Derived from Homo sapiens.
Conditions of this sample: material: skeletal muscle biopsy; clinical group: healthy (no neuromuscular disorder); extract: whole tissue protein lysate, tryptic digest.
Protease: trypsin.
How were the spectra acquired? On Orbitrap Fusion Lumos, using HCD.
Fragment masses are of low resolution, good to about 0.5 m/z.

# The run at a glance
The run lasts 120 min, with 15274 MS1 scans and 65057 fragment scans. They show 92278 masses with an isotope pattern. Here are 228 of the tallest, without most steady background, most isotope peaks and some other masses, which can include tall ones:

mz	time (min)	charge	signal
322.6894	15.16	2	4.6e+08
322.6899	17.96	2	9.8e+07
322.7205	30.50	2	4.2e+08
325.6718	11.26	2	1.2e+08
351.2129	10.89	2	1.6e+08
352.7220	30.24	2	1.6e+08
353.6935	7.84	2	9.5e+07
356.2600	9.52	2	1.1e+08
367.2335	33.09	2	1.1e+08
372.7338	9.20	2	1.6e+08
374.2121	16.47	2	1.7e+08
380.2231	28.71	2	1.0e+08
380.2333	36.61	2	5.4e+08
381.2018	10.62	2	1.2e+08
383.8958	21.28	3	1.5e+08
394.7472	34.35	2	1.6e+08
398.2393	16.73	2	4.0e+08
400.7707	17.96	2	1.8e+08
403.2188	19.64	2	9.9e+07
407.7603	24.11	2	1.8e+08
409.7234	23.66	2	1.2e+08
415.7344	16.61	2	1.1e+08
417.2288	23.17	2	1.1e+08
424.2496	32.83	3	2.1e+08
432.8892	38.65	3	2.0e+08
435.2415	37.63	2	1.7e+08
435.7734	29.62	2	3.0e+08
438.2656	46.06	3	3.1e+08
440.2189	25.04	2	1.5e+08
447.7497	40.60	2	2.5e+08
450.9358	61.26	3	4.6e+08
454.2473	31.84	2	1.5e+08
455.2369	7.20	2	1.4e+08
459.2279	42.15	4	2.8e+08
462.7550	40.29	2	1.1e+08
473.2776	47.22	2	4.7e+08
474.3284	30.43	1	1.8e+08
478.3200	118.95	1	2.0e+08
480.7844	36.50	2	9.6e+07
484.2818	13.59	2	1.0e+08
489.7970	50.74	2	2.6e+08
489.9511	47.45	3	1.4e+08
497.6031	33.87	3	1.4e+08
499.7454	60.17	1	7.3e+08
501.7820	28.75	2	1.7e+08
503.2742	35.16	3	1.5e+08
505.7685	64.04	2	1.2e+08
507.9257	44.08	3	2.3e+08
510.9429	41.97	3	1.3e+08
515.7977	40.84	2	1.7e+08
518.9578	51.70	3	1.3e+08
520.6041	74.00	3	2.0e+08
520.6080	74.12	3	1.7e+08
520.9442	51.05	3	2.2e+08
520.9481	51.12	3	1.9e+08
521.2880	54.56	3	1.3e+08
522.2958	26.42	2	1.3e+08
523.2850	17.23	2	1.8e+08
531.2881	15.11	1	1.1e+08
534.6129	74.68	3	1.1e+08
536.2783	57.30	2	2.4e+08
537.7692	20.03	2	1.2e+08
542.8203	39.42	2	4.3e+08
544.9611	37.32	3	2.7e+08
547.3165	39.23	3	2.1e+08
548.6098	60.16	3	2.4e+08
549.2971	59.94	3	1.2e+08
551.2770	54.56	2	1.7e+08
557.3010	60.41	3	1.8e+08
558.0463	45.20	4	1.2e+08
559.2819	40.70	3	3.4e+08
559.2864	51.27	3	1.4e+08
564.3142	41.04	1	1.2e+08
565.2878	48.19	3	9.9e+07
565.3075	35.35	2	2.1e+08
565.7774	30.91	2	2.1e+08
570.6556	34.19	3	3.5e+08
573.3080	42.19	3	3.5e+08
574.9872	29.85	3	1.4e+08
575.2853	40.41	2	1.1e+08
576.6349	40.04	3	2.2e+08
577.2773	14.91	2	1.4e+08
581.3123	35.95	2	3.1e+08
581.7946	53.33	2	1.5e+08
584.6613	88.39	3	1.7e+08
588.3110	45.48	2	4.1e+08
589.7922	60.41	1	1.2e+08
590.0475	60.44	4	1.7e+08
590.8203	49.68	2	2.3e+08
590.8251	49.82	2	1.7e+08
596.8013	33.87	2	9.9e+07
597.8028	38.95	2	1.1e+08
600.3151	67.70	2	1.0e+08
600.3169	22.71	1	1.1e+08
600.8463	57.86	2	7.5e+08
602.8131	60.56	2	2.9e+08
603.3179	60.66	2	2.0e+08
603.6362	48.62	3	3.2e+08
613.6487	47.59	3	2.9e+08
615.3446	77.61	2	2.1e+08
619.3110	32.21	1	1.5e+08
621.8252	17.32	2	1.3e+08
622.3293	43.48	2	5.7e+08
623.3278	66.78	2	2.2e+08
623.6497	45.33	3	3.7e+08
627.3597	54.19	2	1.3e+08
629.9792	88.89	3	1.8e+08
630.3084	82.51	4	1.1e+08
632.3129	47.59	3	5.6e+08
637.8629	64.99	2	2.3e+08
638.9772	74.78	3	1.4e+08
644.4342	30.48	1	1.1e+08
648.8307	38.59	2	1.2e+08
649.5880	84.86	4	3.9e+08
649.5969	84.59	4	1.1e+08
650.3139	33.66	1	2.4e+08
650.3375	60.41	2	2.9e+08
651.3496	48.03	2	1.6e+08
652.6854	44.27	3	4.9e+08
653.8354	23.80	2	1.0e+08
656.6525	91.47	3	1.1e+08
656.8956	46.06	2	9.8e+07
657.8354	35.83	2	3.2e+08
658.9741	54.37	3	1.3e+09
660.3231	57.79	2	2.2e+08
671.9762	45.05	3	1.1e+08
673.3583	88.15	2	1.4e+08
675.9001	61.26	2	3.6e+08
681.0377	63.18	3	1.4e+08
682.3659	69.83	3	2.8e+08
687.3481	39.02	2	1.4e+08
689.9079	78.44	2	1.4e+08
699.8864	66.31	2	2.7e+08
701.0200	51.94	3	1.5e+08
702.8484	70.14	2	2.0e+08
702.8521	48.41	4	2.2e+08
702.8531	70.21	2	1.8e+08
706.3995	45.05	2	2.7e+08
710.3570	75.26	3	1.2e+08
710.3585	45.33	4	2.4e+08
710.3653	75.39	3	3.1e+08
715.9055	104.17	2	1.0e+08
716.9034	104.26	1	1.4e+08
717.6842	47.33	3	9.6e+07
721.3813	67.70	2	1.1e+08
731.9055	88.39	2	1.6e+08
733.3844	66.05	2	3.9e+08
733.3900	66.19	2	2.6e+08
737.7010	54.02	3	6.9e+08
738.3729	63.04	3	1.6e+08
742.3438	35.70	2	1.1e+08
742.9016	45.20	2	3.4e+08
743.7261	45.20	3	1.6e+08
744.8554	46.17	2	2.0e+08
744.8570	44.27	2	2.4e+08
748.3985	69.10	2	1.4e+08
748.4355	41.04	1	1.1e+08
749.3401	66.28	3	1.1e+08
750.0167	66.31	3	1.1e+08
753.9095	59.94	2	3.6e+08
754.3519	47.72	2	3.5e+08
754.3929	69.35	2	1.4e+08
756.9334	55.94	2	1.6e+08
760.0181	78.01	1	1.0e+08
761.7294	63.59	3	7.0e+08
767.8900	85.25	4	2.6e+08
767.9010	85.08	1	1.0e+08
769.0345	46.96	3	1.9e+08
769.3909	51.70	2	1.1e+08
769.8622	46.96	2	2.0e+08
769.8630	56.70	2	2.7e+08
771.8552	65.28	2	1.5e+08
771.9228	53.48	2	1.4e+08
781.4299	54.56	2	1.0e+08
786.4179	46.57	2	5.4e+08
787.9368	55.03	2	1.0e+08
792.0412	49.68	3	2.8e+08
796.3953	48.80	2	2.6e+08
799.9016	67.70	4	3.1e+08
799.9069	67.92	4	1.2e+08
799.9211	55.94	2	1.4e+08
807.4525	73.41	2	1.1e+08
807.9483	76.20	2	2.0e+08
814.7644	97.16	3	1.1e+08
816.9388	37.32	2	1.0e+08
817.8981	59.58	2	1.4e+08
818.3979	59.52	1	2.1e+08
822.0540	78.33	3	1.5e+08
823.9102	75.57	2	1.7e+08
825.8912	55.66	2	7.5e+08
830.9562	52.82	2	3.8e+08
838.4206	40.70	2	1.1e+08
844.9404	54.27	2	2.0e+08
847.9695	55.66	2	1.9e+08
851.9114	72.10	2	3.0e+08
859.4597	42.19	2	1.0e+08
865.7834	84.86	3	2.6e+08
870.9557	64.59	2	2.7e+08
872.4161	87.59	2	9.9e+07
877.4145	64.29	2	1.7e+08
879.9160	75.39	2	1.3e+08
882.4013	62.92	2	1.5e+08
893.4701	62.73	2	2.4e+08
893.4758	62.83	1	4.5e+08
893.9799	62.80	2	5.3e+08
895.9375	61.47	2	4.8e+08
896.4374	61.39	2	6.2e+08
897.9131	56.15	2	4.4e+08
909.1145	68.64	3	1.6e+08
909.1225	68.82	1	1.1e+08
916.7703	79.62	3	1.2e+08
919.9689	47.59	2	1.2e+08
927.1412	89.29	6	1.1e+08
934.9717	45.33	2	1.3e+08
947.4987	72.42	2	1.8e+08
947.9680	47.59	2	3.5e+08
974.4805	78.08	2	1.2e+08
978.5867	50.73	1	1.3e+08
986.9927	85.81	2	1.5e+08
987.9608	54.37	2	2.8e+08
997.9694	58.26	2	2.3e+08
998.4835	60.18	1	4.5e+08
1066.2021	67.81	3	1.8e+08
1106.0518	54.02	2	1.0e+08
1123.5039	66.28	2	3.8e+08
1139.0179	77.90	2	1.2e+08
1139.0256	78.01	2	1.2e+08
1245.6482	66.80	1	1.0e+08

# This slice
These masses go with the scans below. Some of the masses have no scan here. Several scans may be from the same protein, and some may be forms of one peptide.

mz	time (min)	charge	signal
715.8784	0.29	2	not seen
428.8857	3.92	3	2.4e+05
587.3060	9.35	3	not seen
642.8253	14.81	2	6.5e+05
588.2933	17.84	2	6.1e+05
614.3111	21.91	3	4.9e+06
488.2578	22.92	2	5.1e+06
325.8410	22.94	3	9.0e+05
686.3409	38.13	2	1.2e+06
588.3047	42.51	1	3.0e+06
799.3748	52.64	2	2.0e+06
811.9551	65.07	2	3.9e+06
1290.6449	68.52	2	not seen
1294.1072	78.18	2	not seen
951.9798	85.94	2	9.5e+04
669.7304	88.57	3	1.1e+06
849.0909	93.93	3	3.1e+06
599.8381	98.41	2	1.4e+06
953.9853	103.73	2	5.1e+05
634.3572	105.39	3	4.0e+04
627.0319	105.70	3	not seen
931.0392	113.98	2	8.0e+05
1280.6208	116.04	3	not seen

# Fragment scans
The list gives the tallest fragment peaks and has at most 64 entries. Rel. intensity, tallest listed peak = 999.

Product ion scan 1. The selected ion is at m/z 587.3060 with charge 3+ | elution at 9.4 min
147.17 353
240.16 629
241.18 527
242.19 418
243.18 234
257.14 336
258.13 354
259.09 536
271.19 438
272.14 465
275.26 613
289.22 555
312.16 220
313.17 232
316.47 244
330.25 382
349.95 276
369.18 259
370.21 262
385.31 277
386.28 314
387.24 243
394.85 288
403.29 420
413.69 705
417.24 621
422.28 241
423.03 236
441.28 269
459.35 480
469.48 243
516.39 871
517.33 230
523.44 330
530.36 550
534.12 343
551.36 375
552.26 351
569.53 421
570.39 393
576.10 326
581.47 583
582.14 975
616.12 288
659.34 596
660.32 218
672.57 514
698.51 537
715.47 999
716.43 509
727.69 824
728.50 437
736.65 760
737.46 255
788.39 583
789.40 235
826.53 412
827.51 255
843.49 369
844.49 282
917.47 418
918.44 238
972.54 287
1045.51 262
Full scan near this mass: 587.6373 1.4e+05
Labelled peaks:
y1	147.17
y2	275.26
y3	403.29
y4	516.39
y6	715.47
y7	843.49
y7(2+)	422.28
y8	972.54
y9(2+)	551.36
y10(2+)	616.12
y11(2+)	672.57
y12(2+)	736.65
y13(3+)	534.12
b2	289.22
b3	417.24
b4	530.36
b5	659.34
b5(2+)	330.25
b6	788.39
b6(2+)	394.85
b7	917.47
b7(2+)	459.35
b8	1045.51
b8(2+)	523.44
y3-18	385.31
b2-18	271.19
prec-18(3+)	581.47
y4 13C	517.33
b5 13C	660.32
y6 13C	716.43
b6 13C	789.40
b7 13C	918.44
Interpretation: C(cam)KQLEEEQQALQKK - 99%
Source protein: Tropomyosin beta chain (TPM2, P07951)

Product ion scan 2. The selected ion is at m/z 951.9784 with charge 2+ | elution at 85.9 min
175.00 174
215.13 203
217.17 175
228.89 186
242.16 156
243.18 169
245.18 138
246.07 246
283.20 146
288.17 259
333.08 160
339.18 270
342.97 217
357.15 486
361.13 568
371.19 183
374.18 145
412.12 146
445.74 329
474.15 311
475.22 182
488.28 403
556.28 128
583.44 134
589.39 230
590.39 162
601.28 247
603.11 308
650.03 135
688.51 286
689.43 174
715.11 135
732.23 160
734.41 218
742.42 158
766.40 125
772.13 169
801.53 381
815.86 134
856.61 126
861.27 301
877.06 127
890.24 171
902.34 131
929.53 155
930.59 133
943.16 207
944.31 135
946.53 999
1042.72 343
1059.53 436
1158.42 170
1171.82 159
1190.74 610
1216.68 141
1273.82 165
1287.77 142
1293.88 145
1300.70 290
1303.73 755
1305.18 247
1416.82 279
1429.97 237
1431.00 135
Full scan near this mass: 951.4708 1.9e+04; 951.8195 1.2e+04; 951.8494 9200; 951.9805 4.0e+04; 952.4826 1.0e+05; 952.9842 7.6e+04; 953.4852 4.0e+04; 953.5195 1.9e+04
Labelled peaks:
y3	374.18
y4	488.28
y5	589.39
y6	688.51
y7	801.53
y8	929.53
y9	1042.72
y10	1171.82
y11	1300.70
y13(2+)	772.13
b2	246.07
b3	361.13
b4	474.15
b5	603.11
b6	732.23
b7	861.27
y2-18	242.16
y2-17	243.18
a3	333.08
prec-18(2+)	943.16
Interpretation: (fo)-C(cam)GDLEEELKIVTNNLK - 85%; else something else - 15%
Source protein: Tropomyosin beta chain (TPM2, P07951)

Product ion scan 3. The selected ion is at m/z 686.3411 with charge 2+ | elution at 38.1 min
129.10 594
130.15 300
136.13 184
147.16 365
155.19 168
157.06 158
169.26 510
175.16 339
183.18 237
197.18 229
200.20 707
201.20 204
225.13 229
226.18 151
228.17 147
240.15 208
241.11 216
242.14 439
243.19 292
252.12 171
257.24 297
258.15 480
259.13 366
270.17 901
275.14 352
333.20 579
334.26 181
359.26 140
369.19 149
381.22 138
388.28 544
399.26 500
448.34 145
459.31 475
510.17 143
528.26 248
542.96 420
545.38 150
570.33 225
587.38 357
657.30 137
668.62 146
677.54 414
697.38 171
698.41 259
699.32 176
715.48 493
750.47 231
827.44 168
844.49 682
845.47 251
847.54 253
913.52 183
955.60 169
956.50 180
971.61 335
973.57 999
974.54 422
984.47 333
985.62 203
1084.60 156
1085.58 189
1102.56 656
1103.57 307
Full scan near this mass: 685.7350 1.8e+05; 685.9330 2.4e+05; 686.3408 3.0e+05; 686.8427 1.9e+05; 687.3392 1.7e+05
Labelled peaks:
y1	147.16
y2	275.14
y3	388.28
y4	459.31
y5	587.38
y6	715.48
y7	844.49
y8	973.57
y9	1102.56
b1	157.06
b2	270.17
b3	399.26
b4	528.26
b5	657.30
b7	913.52
b8	984.47
y2-18	257.24
y5-17	570.33
y6-18	697.38
y6-17	698.41
y7-17	827.44
y9-18	1084.60
y9-17	1085.58
b2-18	252.12
b3-18	381.22
b4-18	510.17
a1	129.10
a2	242.14
y8-17 or a8	956.50
prec-18(2+)	677.54
y7 13C	845.47
y8 13C	974.54
b8 13C	985.62
y9 13C	1103.57
Interpretation: (fo)-QLEEEQQALQK - 90%
Source protein: Tropomyosin beta chain (TPM2, P07951)

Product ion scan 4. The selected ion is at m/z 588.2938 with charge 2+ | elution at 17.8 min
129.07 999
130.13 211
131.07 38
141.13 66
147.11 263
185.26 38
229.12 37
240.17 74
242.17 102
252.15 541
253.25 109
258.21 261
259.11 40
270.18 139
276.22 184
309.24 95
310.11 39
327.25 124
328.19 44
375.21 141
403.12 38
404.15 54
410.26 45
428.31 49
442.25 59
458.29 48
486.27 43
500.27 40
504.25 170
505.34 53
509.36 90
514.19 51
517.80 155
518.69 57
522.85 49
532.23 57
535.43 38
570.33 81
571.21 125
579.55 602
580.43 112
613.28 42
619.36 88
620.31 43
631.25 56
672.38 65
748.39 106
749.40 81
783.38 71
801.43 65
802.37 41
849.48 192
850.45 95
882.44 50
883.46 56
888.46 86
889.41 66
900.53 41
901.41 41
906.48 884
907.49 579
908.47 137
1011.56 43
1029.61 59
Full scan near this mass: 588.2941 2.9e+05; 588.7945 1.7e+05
Labelled peaks:
y1	147.11
y2	276.22
y3	375.21
y4	504.25
y5	619.36
y6	748.39
y7	849.48
y8	906.48
y9(2+)	517.80
b2	270.18
b3	327.25
b4	428.31
b6	672.38
b7	801.43
b8	900.53
b9	1029.61
y1-18	129.07
y2-18	258.21
y4-18	486.27
y8-18	888.46
b2-18	252.15
b3-18	309.24
b4-18	410.26
b7-18	783.38
b8-18	882.44
b8-17	883.46
b9-18	1011.56
a2	242.17
prec-18(2+)	579.55
y4 13C	505.34
y5 13C	620.31
b7 13C	802.37
y7 13C	850.45
y8 13C	907.49
Interpretation: (fo)-LKGTEDEVEK - 85%; else something else - 15%
Source protein: Tropomyosin beta chain (TPM2, P07951)

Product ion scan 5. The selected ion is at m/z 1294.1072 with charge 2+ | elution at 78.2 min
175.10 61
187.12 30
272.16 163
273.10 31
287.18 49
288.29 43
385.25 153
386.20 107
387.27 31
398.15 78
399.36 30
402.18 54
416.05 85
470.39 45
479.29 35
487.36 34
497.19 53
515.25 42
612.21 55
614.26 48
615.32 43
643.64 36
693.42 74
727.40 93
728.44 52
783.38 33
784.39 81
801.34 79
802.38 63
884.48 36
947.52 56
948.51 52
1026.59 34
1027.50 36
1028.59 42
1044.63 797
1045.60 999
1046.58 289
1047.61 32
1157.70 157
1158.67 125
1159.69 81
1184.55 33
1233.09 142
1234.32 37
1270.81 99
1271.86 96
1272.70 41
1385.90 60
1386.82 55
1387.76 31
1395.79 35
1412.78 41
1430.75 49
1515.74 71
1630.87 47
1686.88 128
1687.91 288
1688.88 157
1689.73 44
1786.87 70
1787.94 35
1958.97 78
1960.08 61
Labelled peaks:
y1	175.10
y2	272.16
y3	385.25
y5	615.32
y6	728.44
y8	948.51
y9	1045.60
y13	1515.74
y14	1630.87
y15	1687.91
y16	1786.87
y18	1958.97
b4	287.18
b5	416.05
b6	515.25
b9	801.34
y9-18	1027.50
b5-18	398.15
b6-18	497.19
b7-17	612.21
b9-18	783.38
b9-17	784.39
b13-17	1184.55
a6	487.36
y9 13C	1046.58
y15 13C	1688.88
y16 13C	1787.94
y18 13C	1960.08
Interpretation: TGAGEVNGDVGDEDLLPGYLN(deam)DIPR - 55%; else something else - 45%
Source protein: Kelch-like protein 41 (KLHL41, O60662), if the peptide is right

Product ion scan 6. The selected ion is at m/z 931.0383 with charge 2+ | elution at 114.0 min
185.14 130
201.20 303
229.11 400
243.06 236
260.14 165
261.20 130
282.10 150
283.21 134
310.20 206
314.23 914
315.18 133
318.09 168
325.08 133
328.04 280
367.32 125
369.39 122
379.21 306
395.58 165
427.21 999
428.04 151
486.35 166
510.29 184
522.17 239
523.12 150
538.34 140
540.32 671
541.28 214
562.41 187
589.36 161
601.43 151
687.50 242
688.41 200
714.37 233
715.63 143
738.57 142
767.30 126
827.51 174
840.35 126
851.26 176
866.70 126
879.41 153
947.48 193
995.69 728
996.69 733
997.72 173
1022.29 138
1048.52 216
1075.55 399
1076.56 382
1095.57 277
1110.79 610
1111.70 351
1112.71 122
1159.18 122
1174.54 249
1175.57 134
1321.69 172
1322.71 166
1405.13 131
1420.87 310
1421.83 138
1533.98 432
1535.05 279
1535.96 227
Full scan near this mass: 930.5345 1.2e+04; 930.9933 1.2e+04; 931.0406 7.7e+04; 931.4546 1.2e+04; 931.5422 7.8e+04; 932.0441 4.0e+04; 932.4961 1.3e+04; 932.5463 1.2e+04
Labelled peaks:
y2	260.14
y4	486.35
y5	601.43
y6	714.37
y7	827.51
y9	995.69
y10	1110.79
y13	1420.87
y14	1533.98
b2	229.11
b3	328.04
b5	538.34
b3-18	310.20
a2	201.20
a5	510.29
y16(2+) or b8	866.70
y10 13C	1111.70
y13 13C	1421.83
y14 13C	1535.05
Interpretation: EVVLD(-h2o)NVDPAILDLIIK - 80%; else EVVLDNVD(-h2o)PAILDLIIK - 5%; else something else - 15%
These differ only in where the modification sits.
Source protein: Kelch-like protein 41 (KLHL41, O60662)

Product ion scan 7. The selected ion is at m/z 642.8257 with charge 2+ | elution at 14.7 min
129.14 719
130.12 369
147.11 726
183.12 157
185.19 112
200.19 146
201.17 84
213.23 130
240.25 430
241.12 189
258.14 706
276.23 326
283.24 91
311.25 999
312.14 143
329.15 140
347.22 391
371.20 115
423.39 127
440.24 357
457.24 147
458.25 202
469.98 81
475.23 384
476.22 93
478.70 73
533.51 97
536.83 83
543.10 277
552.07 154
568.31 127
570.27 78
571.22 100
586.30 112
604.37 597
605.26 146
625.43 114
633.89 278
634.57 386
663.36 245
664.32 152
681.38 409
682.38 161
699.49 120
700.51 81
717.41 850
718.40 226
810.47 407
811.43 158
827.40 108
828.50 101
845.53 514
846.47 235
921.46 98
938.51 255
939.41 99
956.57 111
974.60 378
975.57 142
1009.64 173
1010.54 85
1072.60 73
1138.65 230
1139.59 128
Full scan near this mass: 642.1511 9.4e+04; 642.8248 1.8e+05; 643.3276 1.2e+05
Labelled peaks:
y1	147.11
y2	276.23
y3	347.22
y4	475.23
y5	604.37
y6	717.41
y7	845.53
y7(2+)	423.39
y8	956.57
y8(2+)	478.70
y9(2+)	543.10
b2	201.17
b3	329.15
b4	440.24
b5	568.31
b6	681.38
b7	810.47
b8	938.51
b9	1009.64
y1-18	129.14
y2-18	258.14
y4-17	458.25
y5-18	586.30
b2-18	183.12
b3-18	311.25
b6-18	663.36
b8-17	921.46
b8(2+) or y8-18(2+)	469.98
b10 or y10-17	1138.65
prec-18(2+)	633.89
y4 13C	476.22
y5 13C	605.26
b6 13C	682.38
y6 13C	718.40
b7 13C	811.43
y7 13C	846.47
b8 13C	939.41
b9 13C	1010.54
Interpretation: EAQE(-h2o)KLEQAEK - 60%; else E(-h2o)AQEKLEQAEK - 25%
These differ only in where the modification sits.
Source protein: Tropomyosin beta chain (TPM2, P07951)

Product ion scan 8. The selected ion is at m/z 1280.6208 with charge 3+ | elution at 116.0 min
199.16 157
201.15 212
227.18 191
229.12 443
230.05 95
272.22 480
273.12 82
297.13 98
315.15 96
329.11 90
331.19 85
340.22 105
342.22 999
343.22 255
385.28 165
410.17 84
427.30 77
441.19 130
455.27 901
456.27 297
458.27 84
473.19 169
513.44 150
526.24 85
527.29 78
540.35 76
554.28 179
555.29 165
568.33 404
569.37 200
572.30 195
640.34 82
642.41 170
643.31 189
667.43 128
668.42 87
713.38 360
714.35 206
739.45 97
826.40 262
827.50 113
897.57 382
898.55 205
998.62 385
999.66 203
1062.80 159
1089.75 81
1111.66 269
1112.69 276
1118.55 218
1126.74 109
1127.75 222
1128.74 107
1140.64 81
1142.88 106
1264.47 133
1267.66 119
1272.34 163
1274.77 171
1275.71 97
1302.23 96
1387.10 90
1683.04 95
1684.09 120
Labelled peaks:
y2	272.22
y3	385.28
y4	513.44
y5	642.41
y6	713.38
y7	826.40
y8	897.57
y9	998.62
y10	1111.66
y22(2+)	1387.10
b2	229.12
b3	342.22
b4	455.27
b5	568.33
b6	667.43
a2	201.15
a4	427.30
a5	540.35
b4 13C	456.27
b5 13C	569.37
y6 13C	714.35
y7 13C	827.50
y8 13C	898.55
y9 13C	999.66
Interpretation: DLILLVNDTAAVAYDPTENEC(gsh)YLTALAEQIPR - 85%; else something else - 15%
Source protein: Kelch-like protein 41 (KLHL41, O60662)

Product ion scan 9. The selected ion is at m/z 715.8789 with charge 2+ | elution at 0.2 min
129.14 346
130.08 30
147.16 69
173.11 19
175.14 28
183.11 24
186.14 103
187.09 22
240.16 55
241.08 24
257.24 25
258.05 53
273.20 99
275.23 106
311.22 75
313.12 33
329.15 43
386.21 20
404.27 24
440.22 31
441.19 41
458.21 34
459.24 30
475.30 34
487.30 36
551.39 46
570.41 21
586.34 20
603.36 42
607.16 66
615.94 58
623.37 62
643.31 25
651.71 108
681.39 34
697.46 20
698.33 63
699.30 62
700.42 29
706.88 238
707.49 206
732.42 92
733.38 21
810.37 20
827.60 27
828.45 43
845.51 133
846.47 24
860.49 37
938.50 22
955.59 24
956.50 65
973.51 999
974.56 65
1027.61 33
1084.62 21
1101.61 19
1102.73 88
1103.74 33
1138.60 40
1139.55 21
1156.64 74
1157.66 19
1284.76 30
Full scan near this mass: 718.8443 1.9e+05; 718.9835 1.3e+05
Labelled peaks:
y1	147.16
y2	275.23
y3	404.27
y4	475.30
y5	603.36
y6	732.42
y7	845.51
y8	973.51
y8(2+)	487.30
y9	1102.73
y10(2+)	615.94
y11(2+)	651.71
b3	329.15
b4	458.21
b8	956.50
b9	1027.61
b10	1156.64
y1-18	129.14
y2-18	257.24
y3-18	386.21
y8-18	955.59
y9-18	1084.62
b2-18	183.11
b3-18	311.22
b4-18	440.22
b4-17	441.19
b6-18	681.39
b7-18	810.37
b8-18	938.50
b10-18	1138.60
a2	173.11
prec-18(2+)	706.88
y6 13C	733.38
y7 13C	846.47
y8 13C	974.56
y9 13C	1103.74
b10 13C	1157.66
Interpretation: EAQEKLEQAEKK - 99%
Source protein: Tropomyosin beta chain (TPM2, P07951)

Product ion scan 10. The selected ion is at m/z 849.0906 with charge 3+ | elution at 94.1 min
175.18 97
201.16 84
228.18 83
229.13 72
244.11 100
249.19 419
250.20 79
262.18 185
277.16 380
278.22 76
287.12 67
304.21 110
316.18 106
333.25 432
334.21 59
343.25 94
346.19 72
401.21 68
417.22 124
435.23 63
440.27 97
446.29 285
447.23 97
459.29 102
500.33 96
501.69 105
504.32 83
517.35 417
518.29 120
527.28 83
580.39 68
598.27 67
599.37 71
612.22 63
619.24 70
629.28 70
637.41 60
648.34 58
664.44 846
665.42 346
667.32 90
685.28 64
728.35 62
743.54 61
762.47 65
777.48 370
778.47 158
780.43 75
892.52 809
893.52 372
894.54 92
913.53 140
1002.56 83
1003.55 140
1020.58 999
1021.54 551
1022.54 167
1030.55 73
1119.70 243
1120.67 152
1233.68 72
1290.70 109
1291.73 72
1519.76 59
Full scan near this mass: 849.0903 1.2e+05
Labelled peaks:
y1	175.18
y2	262.18
y3	333.25
y4	446.29
y5	517.35
y6	664.44
y7	777.48
y8	892.52
y9	1020.58
y10	1119.70
y11	1233.68
y12	1290.70
y14	1519.76
b2	277.16
b3	440.27
b4	527.28
b5	598.27
b6	685.28
b6(2+)	343.25
b8	913.53
y2-18	244.11
y3-17	316.18
y5-17	500.33
y9-18	1002.56
y9-17	1003.55
b5-18	580.39
b6-18	667.32
b7-18	780.43
b11-18(2+)	619.24
a2	249.19
y4 13C	447.23
y5 13C	518.29
y6 13C	665.42
y7 13C	778.47
y8 13C	893.52
y9 13C	1021.54
y10 13C	1120.67
y12 13C	1291.73
Interpretation: YLYSASIDLNDGNVQDIFALASR - 99%
Source protein: Kelch-like protein 41 (KLHL41, O60662)

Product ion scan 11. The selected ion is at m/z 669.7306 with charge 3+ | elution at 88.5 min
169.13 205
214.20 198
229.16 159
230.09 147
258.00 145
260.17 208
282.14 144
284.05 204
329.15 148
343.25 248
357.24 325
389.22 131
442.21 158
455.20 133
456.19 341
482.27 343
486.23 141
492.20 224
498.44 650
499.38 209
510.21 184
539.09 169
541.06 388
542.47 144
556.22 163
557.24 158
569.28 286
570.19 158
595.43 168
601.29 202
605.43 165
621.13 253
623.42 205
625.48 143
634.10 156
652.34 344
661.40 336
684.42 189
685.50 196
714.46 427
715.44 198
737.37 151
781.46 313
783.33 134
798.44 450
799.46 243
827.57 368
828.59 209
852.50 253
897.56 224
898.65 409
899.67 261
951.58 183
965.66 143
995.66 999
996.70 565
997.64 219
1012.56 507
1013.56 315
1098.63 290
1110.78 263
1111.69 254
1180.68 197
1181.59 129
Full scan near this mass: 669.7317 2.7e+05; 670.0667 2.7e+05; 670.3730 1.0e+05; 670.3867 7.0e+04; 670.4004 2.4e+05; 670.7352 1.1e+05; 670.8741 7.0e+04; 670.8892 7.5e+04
Labelled peaks:
y2	260.17
y4	486.23
y5	601.29
y6	714.46
y7	827.57
y8	898.65
y9	995.66
y9(2+)	498.44
y10	1110.78
y11(2+)	605.43
b3	357.24
b4	456.19
b5	569.28
b6	684.42
b7	798.44
b8	897.56
b9	1012.56
b11	1180.68
b7-17	781.46
a3	329.15
y6 13C	715.44
b7 13C	799.46
y7 13C	828.59
y8 13C	899.67
y9 13C	996.70
b9 13C	1013.56
b11 13C	1181.59
Interpretation: KEVVLDNVDPAILDLIIK - 99%
Source protein: Kelch-like protein 41 (KLHL41, O60662)

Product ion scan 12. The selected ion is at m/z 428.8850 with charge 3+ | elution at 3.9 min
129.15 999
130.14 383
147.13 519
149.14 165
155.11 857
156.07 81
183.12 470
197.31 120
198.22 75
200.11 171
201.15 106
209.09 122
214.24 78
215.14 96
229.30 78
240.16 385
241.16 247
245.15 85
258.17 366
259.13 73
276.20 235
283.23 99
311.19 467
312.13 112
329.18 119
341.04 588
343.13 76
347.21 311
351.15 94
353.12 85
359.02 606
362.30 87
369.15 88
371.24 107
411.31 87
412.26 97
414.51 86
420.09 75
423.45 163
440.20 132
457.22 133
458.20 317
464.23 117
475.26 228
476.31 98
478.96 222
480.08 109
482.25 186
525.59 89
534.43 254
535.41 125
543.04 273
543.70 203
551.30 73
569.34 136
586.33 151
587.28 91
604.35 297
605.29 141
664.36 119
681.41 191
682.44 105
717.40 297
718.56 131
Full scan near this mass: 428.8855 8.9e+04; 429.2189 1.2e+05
Compared with scan 9, the neutral mass is about 146.11 Da lighter. Shared peaks include that scan's b3 and y1. Shifted by that mass, divided by the ion's charge: that scan's y10(2+) to 543.04 (y9(2+) here).
Labelled peaks:
y1	147.13
y2	276.20
y3	347.21
y4	475.26
y5	604.35
y6	717.40
y6(2+)	359.02
y7(2+)	423.45
y8(2+)	478.96
y9(2+)	543.04
b3	329.18
b4	440.20
b6	681.41
b6(2+)	341.04
y1-18	129.15
y2-18	258.17
y4-18	457.22
y4-17	458.20
b2-18	183.12
b3-18	311.19
b5-17	551.30
y4 13C	476.31
y5 13C	605.29
b6 13C	682.44
y6 13C	718.56
Interpretation: EAQE(-h2o)KLEQAEK - 85%; else something else - 15%
Source protein: Tropomyosin beta chain (TPM2, P07951)

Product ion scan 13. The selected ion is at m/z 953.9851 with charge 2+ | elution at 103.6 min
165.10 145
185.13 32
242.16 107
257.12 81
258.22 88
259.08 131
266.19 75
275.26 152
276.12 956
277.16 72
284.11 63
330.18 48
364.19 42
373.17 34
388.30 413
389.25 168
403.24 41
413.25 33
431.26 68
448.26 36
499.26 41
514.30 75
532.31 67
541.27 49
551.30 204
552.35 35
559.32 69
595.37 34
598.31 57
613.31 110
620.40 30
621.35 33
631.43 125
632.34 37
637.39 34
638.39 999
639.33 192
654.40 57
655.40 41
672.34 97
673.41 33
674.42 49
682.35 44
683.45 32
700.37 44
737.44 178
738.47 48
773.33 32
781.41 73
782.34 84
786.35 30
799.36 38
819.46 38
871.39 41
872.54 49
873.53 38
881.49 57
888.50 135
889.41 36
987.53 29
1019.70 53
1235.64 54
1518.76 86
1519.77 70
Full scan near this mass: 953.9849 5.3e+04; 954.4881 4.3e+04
Labelled peaks:
y2	275.26
y3	388.30
y4	551.30
y5	638.39
y6	737.44
y7	888.50
y8	987.53
y10	1235.64
y13	1518.76
b2	276.12
b3	389.25
b6	672.34
b7	819.46
b9	1019.70
b13	1519.77
y2-18	257.12
y5-18	620.40
y5-17	621.35
y7-17	871.39
b2-17	259.08
b6-18	654.40
y2-17 or b2-18	258.22
y4 13C	552.35
y5 13C	639.33
b6 13C	673.41
y6 13C	738.47
y7 13C	889.41
Interpretation: FQIPSVFTVC(triox)VSYLQK - 90%
Source protein: Kelch-like protein 41 (KLHL41, O60662)

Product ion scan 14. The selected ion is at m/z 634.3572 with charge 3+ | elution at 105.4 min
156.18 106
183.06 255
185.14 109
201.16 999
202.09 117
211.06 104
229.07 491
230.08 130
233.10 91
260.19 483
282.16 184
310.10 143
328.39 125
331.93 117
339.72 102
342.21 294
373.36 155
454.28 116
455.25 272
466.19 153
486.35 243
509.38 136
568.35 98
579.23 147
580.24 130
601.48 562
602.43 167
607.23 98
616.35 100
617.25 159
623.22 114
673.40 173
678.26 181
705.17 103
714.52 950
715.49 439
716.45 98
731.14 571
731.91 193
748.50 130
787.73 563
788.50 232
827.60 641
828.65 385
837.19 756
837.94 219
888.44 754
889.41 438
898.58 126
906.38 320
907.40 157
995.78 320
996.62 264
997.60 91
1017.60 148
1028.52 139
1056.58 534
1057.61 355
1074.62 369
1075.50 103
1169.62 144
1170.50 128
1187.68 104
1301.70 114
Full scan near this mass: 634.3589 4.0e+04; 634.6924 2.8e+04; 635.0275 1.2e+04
Relative to scan 11, the neutral mass is about 106.12 Da lighter. Recurring here: that scan's y2, y4, y5, y6, y7, y8 and y9. Shifted by that mass: that scan's b9 to 906.38 (b8 here), b11 to 1074.62 (b10 here).
Labelled peaks:
y2	260.19
y3	373.36
y4	486.35
y5	601.48
y6	714.52
y7	827.60
y8	898.58
y9	995.78
y11(2+)	616.35
y12(2+)	673.40
y13(2+)	731.14
y14(2+)	787.73
y15(2+)	837.19
b2	229.07
b3	328.39
b8	906.38
b10	1074.62
b11	1187.68
b2-18	211.06
b11-18	1169.62
a2	201.16
y5 13C	602.43
y6 13C	715.49
y7 13C	828.65
b8 13C	907.40
b10 13C	1075.50
b11-18 13C	1170.50
Interpretation: EVVLDNVDPAILDLIIK with a sodium ion in place of a proton (+21.982 Da) (unlocalised) - 90%
Source protein: Kelch-like protein 41 (KLHL41, O60662)

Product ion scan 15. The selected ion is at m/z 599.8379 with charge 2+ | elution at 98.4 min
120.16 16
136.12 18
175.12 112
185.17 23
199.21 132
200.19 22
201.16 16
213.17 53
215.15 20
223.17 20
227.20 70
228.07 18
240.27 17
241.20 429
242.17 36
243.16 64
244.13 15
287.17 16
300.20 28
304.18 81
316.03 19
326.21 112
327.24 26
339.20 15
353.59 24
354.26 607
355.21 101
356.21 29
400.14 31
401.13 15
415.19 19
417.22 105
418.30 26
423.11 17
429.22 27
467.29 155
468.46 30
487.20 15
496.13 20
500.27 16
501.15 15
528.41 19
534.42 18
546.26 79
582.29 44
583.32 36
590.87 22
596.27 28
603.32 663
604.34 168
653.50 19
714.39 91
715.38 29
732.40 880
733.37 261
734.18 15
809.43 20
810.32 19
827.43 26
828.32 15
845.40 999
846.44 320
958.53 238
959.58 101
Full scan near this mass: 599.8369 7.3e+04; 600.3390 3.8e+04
Labelled peaks:
y1	175.12
y2	304.18
y3	417.22
y4	546.26
y5	603.32
y6	732.40
y7	845.40
y8	958.53
b2	241.20
b3	354.26
b4	467.29
b5	596.27
y3-17	400.14
y6-18	714.39
y7-18	827.43
a2	213.17
a3	326.21
prec-18(2+)	590.87
b3 13C	355.21
y3 13C	418.30
b4 13C	468.46
y5 13C	604.34
y6 13C	733.37
y7 13C	846.44
y8 13C	959.58
Interpretation: (fo)-LVILEGELER - 90%
Source protein: Tropomyosin beta chain (TPM2, P07951) (or a close relative)

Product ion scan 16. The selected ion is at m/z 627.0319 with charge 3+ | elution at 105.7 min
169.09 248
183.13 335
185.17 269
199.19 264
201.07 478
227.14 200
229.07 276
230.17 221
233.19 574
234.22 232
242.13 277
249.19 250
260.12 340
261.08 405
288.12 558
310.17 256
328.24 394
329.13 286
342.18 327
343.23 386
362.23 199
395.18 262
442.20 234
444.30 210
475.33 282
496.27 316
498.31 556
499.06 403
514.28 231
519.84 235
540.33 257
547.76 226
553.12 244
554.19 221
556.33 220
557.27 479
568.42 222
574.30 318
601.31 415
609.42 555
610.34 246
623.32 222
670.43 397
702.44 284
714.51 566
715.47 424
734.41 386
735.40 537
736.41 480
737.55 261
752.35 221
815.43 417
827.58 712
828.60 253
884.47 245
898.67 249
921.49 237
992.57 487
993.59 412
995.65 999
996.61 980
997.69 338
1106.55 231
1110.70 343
Against scan 14, the neutral mass is about 21.98 Da lighter. Recurring here: scan 14's b2, b3, y2, y5, y6, y7, y8 and y9. Shifted by that mass: scan 14's b8 to 884.47.
Labelled peaks:
y2	260.12
y5	601.31
y6	714.51
y7	827.58
y8	898.67
y9	995.65
y9(2+)	498.31
y10	1110.70
b2	229.07
b3	328.24
b5	556.33
b6	670.43
b8	884.47
y2-18	242.13
b3-18	310.17
b7-17	752.35
b11-18(2+)	574.30
a2	201.07
y7 13C	828.60
Interpretation: EVVLDNVDPAILDLIIK - 99%
Source protein: Kelch-like protein 41 (KLHL41, O60662)

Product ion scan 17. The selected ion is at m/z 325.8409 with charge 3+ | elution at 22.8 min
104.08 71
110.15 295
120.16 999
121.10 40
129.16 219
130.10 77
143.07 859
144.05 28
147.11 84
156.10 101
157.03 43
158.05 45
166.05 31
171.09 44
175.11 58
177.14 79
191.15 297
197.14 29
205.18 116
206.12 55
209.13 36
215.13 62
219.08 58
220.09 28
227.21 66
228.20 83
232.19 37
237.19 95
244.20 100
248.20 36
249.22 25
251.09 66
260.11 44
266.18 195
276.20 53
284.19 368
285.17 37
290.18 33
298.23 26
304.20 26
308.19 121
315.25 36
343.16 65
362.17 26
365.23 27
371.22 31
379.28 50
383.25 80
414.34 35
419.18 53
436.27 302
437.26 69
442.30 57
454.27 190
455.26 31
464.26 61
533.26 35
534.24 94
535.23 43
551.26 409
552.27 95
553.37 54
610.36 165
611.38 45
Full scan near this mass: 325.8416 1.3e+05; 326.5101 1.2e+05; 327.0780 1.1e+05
Labelled peaks:
y1	147.11
y2	284.19
y2(2+)	143.07
y3	383.25
y4	454.27
y6	610.36
b2	219.08
y1-18	129.16
y2-18	266.18
y3-18	365.23
a2	191.15
imm(M)	104.08
imm(H)	110.15
imm(F)	120.16
y4 13C	455.26
y6 13C	611.38
Interpretation: SMFGVAVHK - 99%
Source protein: Kelch-like protein 41 (KLHL41, O60662)

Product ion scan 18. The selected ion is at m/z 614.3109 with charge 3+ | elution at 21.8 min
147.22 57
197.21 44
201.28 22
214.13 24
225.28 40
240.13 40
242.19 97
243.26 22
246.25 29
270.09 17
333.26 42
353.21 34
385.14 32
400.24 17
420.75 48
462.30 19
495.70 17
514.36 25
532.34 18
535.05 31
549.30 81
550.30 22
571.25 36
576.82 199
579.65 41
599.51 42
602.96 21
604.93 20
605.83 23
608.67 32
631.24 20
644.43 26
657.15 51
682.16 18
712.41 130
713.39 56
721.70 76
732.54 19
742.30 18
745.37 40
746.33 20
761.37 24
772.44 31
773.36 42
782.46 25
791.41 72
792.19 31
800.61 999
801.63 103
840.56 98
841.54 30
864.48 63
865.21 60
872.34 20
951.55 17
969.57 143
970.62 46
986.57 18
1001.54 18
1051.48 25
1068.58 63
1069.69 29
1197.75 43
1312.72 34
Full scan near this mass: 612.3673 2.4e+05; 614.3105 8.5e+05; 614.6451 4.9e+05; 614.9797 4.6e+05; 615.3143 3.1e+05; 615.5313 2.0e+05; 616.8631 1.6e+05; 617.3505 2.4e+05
Labelled peaks:
y1	147.22
y2	246.25
y3	333.26
y4	462.30
y5	549.30
y6	712.41
y7	840.56
y7(2+)	420.75
y8	969.57
y9	1068.58
y9(2+)	535.05
y10	1197.75
y10(2+)	599.51
y11	1312.72
y14(2+)	800.61
y15(2+)	864.48
y15(3+)	576.82
b2	242.19
b6	644.43
b7	773.36
b9	1001.54
y14-18(2+)	791.41
b2-17	225.28
a7	745.37
y5 13C	550.30
y6 13C	713.39
y7 13C	841.54
y8 13C	970.62
y9 13C	1069.69
Interpretation: LKGTEDEVEKYSESVK - 99%
Source protein: Tropomyosin beta chain (TPM2, P07951)

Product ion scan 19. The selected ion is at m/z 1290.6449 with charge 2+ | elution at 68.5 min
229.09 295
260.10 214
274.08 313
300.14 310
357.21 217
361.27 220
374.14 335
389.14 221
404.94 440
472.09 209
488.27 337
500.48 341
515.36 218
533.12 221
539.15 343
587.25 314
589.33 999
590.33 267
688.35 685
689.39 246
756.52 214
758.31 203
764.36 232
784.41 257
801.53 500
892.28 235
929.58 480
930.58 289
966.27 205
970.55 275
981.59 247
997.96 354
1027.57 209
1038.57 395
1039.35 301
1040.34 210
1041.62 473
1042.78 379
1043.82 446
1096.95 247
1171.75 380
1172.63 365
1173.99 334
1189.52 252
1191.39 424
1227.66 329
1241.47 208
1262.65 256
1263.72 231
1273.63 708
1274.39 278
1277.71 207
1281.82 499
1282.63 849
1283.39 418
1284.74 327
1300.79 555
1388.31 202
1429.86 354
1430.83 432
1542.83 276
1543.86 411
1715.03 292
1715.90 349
Relative to scan 2, this peptide measures about 677.33 Da heavier. Shared peaks include scan 2's y3, y4, y5, y6, y7, y8, y10 and y11. Moved by the same mass: that scan's b3 to 1038.57 (b10 here).
Labelled peaks:
y2	260.10
y3	374.14
y4	488.27
y5	589.33
y6	688.35
y7	801.53
y8	929.58
y10	1171.75
y11	1300.79
y12	1429.86
y13	1542.83
y15	1715.03
b3	300.14
b6	587.25
b10	1038.57
y3-17	357.21
y7-17	784.41
b12-18	1262.65
prec-18(2+)	1281.82
y5 13C	590.33
y6 13C	689.39
y8 13C	930.58
b12-18 13C	1263.72
y15 13C	1715.90
Interpretation: AEVAESKC(triox)GDLEEELKIVTNNLK - 80%; else something else - 20%
Source protein: Tropomyosin beta chain (TPM2, P07951), if the peptide is right

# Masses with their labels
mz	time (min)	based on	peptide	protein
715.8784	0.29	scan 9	EAQEKLEQAEKK	TPM2
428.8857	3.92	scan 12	EAQE(-h2o)KLEQAEK	TPM2
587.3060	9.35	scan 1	C(cam)KQLEEEQQALQKK	TPM2
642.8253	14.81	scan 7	EAQE(-h2o)KLEQAEK (site uncertain)	TPM2
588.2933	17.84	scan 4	(fo)-LKGTEDEVEK	TPM2
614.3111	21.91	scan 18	LKGTEDEVEKYSESVK	TPM2
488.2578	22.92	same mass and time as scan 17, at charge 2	SMFGVAVHK	KLHL41
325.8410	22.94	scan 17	SMFGVAVHK	KLHL41
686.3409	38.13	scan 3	(fo)-QLEEEQQALQK	TPM2
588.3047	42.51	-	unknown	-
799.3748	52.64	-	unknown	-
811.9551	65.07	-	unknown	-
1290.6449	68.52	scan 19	AEVAESKC(triox)GDLEEELKIVTNNLK (uncertain)	TPM2, if the peptide is right
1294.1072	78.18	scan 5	TGAGEVNGDVGDEDLLPGYLN(deam)DIPR (uncertain)	KLHL41, if the peptide is right
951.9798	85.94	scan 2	(fo)-C(cam)GDLEEELKIVTNNLK	TPM2
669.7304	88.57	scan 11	KEVVLDNVDPAILDLIIK	KLHL41
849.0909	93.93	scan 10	YLYSASIDLNDGNVQDIFALASR	KLHL41
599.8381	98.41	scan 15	(fo)-LVILEGELER	TPM2 (or a close relative)
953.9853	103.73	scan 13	FQIPSVFTVC(triox)VSYLQK	KLHL41
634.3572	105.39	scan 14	EVVLDNVDPAILDLIIK plus a sodium ion in place of a proton (+21.982 Da), site not determined	KLHL41
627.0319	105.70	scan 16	EVVLDNVDPAILDLIIK	KLHL41
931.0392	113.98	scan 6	EVVLD(-h2o)NVDPAILDLIIK (site uncertain)	KLHL41
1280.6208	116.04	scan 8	DLILLVNDTAAVAYDPTENEC(gsh)YLTALAEQIPR	KLHL41

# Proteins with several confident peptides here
- Scans 1, 2, 3, 4, 7, 9, 12, 15 and 18: 8 peptides of Tropomyosin beta chain (TPM2, P07951). These scans cover residues 36-77, 169-178 and 190-205 of its 284 residues. 1 of the peptides could also come from a close relative. Scan 19 may belong here too.
- Scans 6, 8, 10, 11, 13, 14, 16 and 17: 6 peptides of Kelch-like protein 41 (KLHL41, O60662). These scans cover residues 72-128, 304-335 and 486-494 of its 606 residues. Scan 5 may belong here too.